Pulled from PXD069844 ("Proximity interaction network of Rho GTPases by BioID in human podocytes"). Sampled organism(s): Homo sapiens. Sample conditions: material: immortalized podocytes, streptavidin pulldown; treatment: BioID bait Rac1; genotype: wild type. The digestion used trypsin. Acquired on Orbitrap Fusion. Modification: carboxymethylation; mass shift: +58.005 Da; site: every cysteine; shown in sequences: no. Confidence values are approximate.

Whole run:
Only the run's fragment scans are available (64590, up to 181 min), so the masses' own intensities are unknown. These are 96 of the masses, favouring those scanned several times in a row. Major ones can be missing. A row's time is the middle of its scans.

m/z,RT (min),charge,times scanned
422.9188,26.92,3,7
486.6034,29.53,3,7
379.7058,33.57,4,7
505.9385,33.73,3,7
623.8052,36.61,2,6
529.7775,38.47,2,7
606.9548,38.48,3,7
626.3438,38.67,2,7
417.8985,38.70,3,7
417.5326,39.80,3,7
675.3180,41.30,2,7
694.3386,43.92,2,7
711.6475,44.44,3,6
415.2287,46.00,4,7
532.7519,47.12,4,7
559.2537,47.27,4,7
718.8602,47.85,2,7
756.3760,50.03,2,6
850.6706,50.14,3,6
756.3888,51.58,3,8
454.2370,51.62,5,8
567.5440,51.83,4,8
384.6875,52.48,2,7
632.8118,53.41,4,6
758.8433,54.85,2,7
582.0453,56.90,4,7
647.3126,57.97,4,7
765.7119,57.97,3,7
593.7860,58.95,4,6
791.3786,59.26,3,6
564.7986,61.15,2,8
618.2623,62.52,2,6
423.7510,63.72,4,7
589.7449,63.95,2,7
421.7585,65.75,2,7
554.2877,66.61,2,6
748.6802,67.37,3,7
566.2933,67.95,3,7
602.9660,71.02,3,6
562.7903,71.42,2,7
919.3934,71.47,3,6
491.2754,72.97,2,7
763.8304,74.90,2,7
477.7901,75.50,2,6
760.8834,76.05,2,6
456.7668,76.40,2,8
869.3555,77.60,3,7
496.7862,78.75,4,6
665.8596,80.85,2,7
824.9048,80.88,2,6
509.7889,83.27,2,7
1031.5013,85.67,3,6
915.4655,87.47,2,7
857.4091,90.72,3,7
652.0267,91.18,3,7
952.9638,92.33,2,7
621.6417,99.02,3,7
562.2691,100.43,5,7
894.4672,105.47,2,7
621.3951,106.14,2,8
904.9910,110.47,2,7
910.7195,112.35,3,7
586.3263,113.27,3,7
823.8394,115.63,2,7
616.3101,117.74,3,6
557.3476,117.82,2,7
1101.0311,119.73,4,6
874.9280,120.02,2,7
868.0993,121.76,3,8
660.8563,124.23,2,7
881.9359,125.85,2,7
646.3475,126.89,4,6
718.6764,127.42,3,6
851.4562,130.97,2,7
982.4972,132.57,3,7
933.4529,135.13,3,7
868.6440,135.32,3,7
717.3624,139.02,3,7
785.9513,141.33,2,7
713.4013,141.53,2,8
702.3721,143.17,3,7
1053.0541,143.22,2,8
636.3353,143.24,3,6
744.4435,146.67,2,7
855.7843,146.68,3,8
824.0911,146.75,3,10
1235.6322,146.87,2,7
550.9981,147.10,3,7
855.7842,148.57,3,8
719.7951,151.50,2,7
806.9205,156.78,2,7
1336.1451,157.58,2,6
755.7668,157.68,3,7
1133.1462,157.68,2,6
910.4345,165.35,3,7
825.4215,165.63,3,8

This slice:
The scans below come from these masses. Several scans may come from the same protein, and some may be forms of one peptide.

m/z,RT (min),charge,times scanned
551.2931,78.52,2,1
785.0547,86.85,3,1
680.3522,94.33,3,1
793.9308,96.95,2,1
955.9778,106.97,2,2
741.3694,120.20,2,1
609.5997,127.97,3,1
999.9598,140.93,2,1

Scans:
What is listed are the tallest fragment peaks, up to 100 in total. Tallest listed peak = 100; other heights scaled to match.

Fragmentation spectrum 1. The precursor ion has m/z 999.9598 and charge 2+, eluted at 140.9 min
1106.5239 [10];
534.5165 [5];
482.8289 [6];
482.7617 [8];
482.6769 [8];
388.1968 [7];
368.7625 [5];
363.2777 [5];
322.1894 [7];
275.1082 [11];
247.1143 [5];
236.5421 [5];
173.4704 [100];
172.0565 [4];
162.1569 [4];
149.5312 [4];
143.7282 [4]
Top hit: CLLIDYNPDSQELDFR
Reliability: probable, 90%
From: Suppressor of SWI4 1 homolog (PPAN, Q9NQ55)
Marked peaks:
322.1894	y2
1106.5239	y9
275.1082	b2
388.1968	b3
247.1143	a2

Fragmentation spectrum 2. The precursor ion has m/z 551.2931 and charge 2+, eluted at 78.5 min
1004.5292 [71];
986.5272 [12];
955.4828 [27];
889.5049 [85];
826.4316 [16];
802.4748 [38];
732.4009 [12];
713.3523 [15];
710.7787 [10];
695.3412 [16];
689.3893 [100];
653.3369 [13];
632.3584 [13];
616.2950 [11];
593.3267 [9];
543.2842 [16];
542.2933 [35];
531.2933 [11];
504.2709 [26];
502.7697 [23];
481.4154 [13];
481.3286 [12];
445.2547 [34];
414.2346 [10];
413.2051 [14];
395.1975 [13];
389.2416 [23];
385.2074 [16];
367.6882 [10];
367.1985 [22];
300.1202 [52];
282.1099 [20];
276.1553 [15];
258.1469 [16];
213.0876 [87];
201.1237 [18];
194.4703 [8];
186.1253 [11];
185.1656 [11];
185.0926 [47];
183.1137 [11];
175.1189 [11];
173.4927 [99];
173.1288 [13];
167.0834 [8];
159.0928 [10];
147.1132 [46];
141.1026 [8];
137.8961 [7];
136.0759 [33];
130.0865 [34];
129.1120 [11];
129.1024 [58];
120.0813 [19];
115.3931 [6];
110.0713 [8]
Top hit: PDSIGKDIEK
Reliability: secure, 99%
From: Small ribosomal subunit protein eS1 (RPS3A, P61247)
Marked peaks:
147.1132	y1
276.1553	y2
389.2416	y3
504.2709	y4
632.3584	y5
689.3893	y6
802.4748	y7
889.5049	y8
445.2547	y8++
1004.5292	y9
502.7697	y9++
213.0876	b2
300.1202	b3
413.2051	b4
713.3523	b7
826.4316	b8
955.4828	b9
129.1024	y1-H2O
130.0865	y1-NH3
258.1469	y2-H2O
986.5272	y9-H2O
282.1099	b3-H2O
395.1975	b4-H2O
695.3412	b7-H2O
185.0926	a2
385.2074	a4
542.2933	precursor-H2O++
173.1288	internal SI-CO
183.1137	internal SI-H2O
186.1253	internal GK
201.1237	internal SI
414.2346	internal IGKD

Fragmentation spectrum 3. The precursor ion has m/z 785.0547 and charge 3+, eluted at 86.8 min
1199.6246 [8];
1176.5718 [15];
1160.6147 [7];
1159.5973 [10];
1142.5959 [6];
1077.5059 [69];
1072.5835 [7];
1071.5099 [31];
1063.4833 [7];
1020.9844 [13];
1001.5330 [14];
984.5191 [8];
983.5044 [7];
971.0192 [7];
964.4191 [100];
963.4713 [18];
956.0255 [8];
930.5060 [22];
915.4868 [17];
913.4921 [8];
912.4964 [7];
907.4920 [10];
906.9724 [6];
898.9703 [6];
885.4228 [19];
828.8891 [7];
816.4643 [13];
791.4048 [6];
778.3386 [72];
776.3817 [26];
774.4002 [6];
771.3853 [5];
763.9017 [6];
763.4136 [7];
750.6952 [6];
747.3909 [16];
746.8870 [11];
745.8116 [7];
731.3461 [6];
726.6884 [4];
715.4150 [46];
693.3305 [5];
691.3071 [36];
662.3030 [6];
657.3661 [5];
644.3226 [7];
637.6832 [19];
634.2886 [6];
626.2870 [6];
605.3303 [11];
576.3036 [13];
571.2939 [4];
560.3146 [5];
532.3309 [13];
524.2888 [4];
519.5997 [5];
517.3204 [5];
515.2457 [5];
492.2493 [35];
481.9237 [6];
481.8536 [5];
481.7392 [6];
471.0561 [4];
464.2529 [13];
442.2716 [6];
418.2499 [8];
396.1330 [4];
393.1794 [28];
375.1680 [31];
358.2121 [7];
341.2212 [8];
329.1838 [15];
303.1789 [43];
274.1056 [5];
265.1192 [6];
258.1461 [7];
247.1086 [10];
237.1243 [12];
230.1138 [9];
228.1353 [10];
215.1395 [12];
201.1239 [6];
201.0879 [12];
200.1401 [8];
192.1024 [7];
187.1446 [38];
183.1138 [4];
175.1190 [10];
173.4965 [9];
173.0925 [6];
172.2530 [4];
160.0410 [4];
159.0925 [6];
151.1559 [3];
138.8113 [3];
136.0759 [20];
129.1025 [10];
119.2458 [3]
Top hit: AESSSSISSSASLSAANTPTVGVSR
Reliability: probable, 90%
From: F-BAR domain only protein 2 (FCHO2, Q0JRZ9)
Marked peaks:
175.1190	y1
418.2499	y4
517.3204	y5
715.4150	y7
358.2121	y7++
816.4643	y8
930.5060	y9
1001.5330	y10
1072.5835	y11
1159.5973	y12
201.0879	b2
662.3030	b7
912.4964	y9-H2O
913.4921	y9-NH3
984.5191	y10-NH3
1142.5959	y12-NH3
173.0925	a2
Looks chimeric with: YTQVLWSGSEDQR (2+, m/z 784.87): b2 265.1192, y2 303.1789, b3 393.1794, b4 492.2493, b5 605.3303, y6 691.3071, y7 778.3386, y8 964.4191, y9 1077.5059, y10 1176.5718

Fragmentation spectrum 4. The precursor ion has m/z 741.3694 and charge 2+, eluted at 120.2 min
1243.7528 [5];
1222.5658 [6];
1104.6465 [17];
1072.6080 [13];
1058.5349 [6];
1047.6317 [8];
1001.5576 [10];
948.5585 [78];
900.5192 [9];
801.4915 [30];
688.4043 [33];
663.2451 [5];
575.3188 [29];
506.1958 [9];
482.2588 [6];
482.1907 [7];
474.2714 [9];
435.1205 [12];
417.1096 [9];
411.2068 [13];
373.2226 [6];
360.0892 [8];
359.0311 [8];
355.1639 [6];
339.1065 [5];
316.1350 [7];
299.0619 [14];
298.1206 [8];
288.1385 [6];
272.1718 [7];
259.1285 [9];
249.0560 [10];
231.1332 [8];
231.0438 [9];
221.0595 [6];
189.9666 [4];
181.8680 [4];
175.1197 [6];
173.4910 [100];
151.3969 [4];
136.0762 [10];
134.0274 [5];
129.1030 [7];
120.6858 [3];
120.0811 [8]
Top hit: CSEGVFLLTTTPR
Reliability: secure, 99%
From: Splicing factor, proline- and glutamine-rich (SFPQ, P23246)
Marked peaks:
175.1197	y1
272.1718	y2
373.2226	y3
474.2714	y4
575.3188	y5
688.4043	y6
801.4915	y7
948.5585	y8
1047.6317	y9
1104.6465	y10
249.0560	b2
435.1205	b4
231.0438	b2-H2O
360.0892	b3-H2O
417.1096	b4-H2O
663.2451	b6-H2O
134.0274	a1
221.0595	a2
120.0811	imm(F)

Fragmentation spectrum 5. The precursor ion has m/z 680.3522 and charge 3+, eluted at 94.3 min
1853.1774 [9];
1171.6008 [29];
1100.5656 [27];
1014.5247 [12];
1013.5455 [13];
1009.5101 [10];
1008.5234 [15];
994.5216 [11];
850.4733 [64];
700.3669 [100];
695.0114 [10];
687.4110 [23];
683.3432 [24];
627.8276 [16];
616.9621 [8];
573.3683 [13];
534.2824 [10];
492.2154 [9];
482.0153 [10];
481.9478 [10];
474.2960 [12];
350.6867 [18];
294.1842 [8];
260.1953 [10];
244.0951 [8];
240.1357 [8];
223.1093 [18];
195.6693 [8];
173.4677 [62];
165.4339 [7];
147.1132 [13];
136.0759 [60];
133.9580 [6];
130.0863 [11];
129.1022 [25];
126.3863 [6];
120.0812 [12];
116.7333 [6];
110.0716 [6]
Top hit: KLSEQNPAASYYNVDVLK
Reliability: secure, 99%
From: F-BAR domain only protein 2 (FCHO2, Q0JRZ9)
Marked peaks:
147.1132	y1
260.1953	y2
474.2960	y4
573.3683	y5
687.4110	y6
850.4733	y7
1013.5455	y8
1100.5656	y9
1171.6008	y10
700.3669	b6
350.6867	b6++
129.1022	y1-H2O
130.0863	y1-NH3
683.3432	b6-NH3
1008.5234	b10-H2O
1009.5101	b10-NH3
240.1357	internal PAA
492.2154	internal YNVD
136.0759	imm(Y)

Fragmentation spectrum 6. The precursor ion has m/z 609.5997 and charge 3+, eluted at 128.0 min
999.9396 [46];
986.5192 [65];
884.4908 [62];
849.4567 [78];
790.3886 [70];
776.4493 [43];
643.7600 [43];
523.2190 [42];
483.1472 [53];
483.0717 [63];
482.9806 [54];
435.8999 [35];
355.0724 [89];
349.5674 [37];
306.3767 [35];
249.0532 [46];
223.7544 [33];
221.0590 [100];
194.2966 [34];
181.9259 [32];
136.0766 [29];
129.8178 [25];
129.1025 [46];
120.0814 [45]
Top hit: SCSSSCAVHDLIFWR
Reliability: uncertain, 60%
Next best: another sequence or form (uncertain, 40%)
From: Isoform 3 of Reticulon-3 (RTN3, O95197-3) (or a close relative), if the peptide is right
Marked peaks:
849.4567	y6
986.5192	y7
249.0532	b2
221.0590	a2
120.0814	imm(F)

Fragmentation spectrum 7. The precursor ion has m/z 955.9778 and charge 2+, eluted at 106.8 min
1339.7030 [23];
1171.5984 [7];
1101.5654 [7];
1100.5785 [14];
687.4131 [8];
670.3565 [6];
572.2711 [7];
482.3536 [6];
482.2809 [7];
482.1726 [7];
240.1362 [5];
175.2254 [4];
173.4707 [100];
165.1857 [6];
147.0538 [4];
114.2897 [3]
Against scan 5, this peptide measures about 128.09 Da lighter. Shared peaks include scan 5's y6, y9 and y10. Shifted by that mass: scan 5's b6 to 572.2711 (b5 here).
Top hit: LSEQNPAASYYNVDVLK
Reliability: probable, 90%
From: F-BAR domain only protein 2 (FCHO2, Q0JRZ9)
Marked peaks:
687.4131	y6
1100.5785	y9
1171.5984	y10
1339.7030	y12
670.3565	y12++
572.2711	b5
240.1362	internal PAA

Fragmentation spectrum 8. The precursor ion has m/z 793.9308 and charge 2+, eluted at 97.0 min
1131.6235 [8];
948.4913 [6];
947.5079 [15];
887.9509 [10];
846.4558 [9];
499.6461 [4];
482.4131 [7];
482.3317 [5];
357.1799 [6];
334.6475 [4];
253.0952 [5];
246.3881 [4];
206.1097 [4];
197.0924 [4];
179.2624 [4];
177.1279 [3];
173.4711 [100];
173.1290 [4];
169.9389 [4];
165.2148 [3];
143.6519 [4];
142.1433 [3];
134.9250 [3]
Top hit: LENVAITGPAVPYSR
Reliability: probable, 90%
From: E3 ubiquitin-protein ligase NEDD4 (NEDD4, P46934)
Marked peaks:
846.4558	y8
947.5079	y9
1131.6235	y11
357.1799	b3

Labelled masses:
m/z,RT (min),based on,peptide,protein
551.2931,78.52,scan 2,PDSIGKDIEK,RPS3A
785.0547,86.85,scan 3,AESSSSISSSASLSAANTPTVGVSR,FCHO2
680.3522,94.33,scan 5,KLSEQNPAASYYNVDVLK,FCHO2
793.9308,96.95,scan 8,LENVAITGPAVPYSR,NEDD4
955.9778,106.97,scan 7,LSEQNPAASYYNVDVLK,FCHO2
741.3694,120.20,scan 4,CSEGVFLLTTTPR,SFPQ
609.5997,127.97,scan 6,SCSSSCAVHDLIFWR (uncertain),"RTN3 (or a close relative), if the peptide is right"
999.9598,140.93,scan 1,CLLIDYNPDSQELDFR,PPAN

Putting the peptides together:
- Scans 3, 5 and 7: 3 peptides of F-BAR domain only protein 2 (FCHO2, Q0JRZ9). These scans cover residues 506-530 and 641-658 of its 810 residues.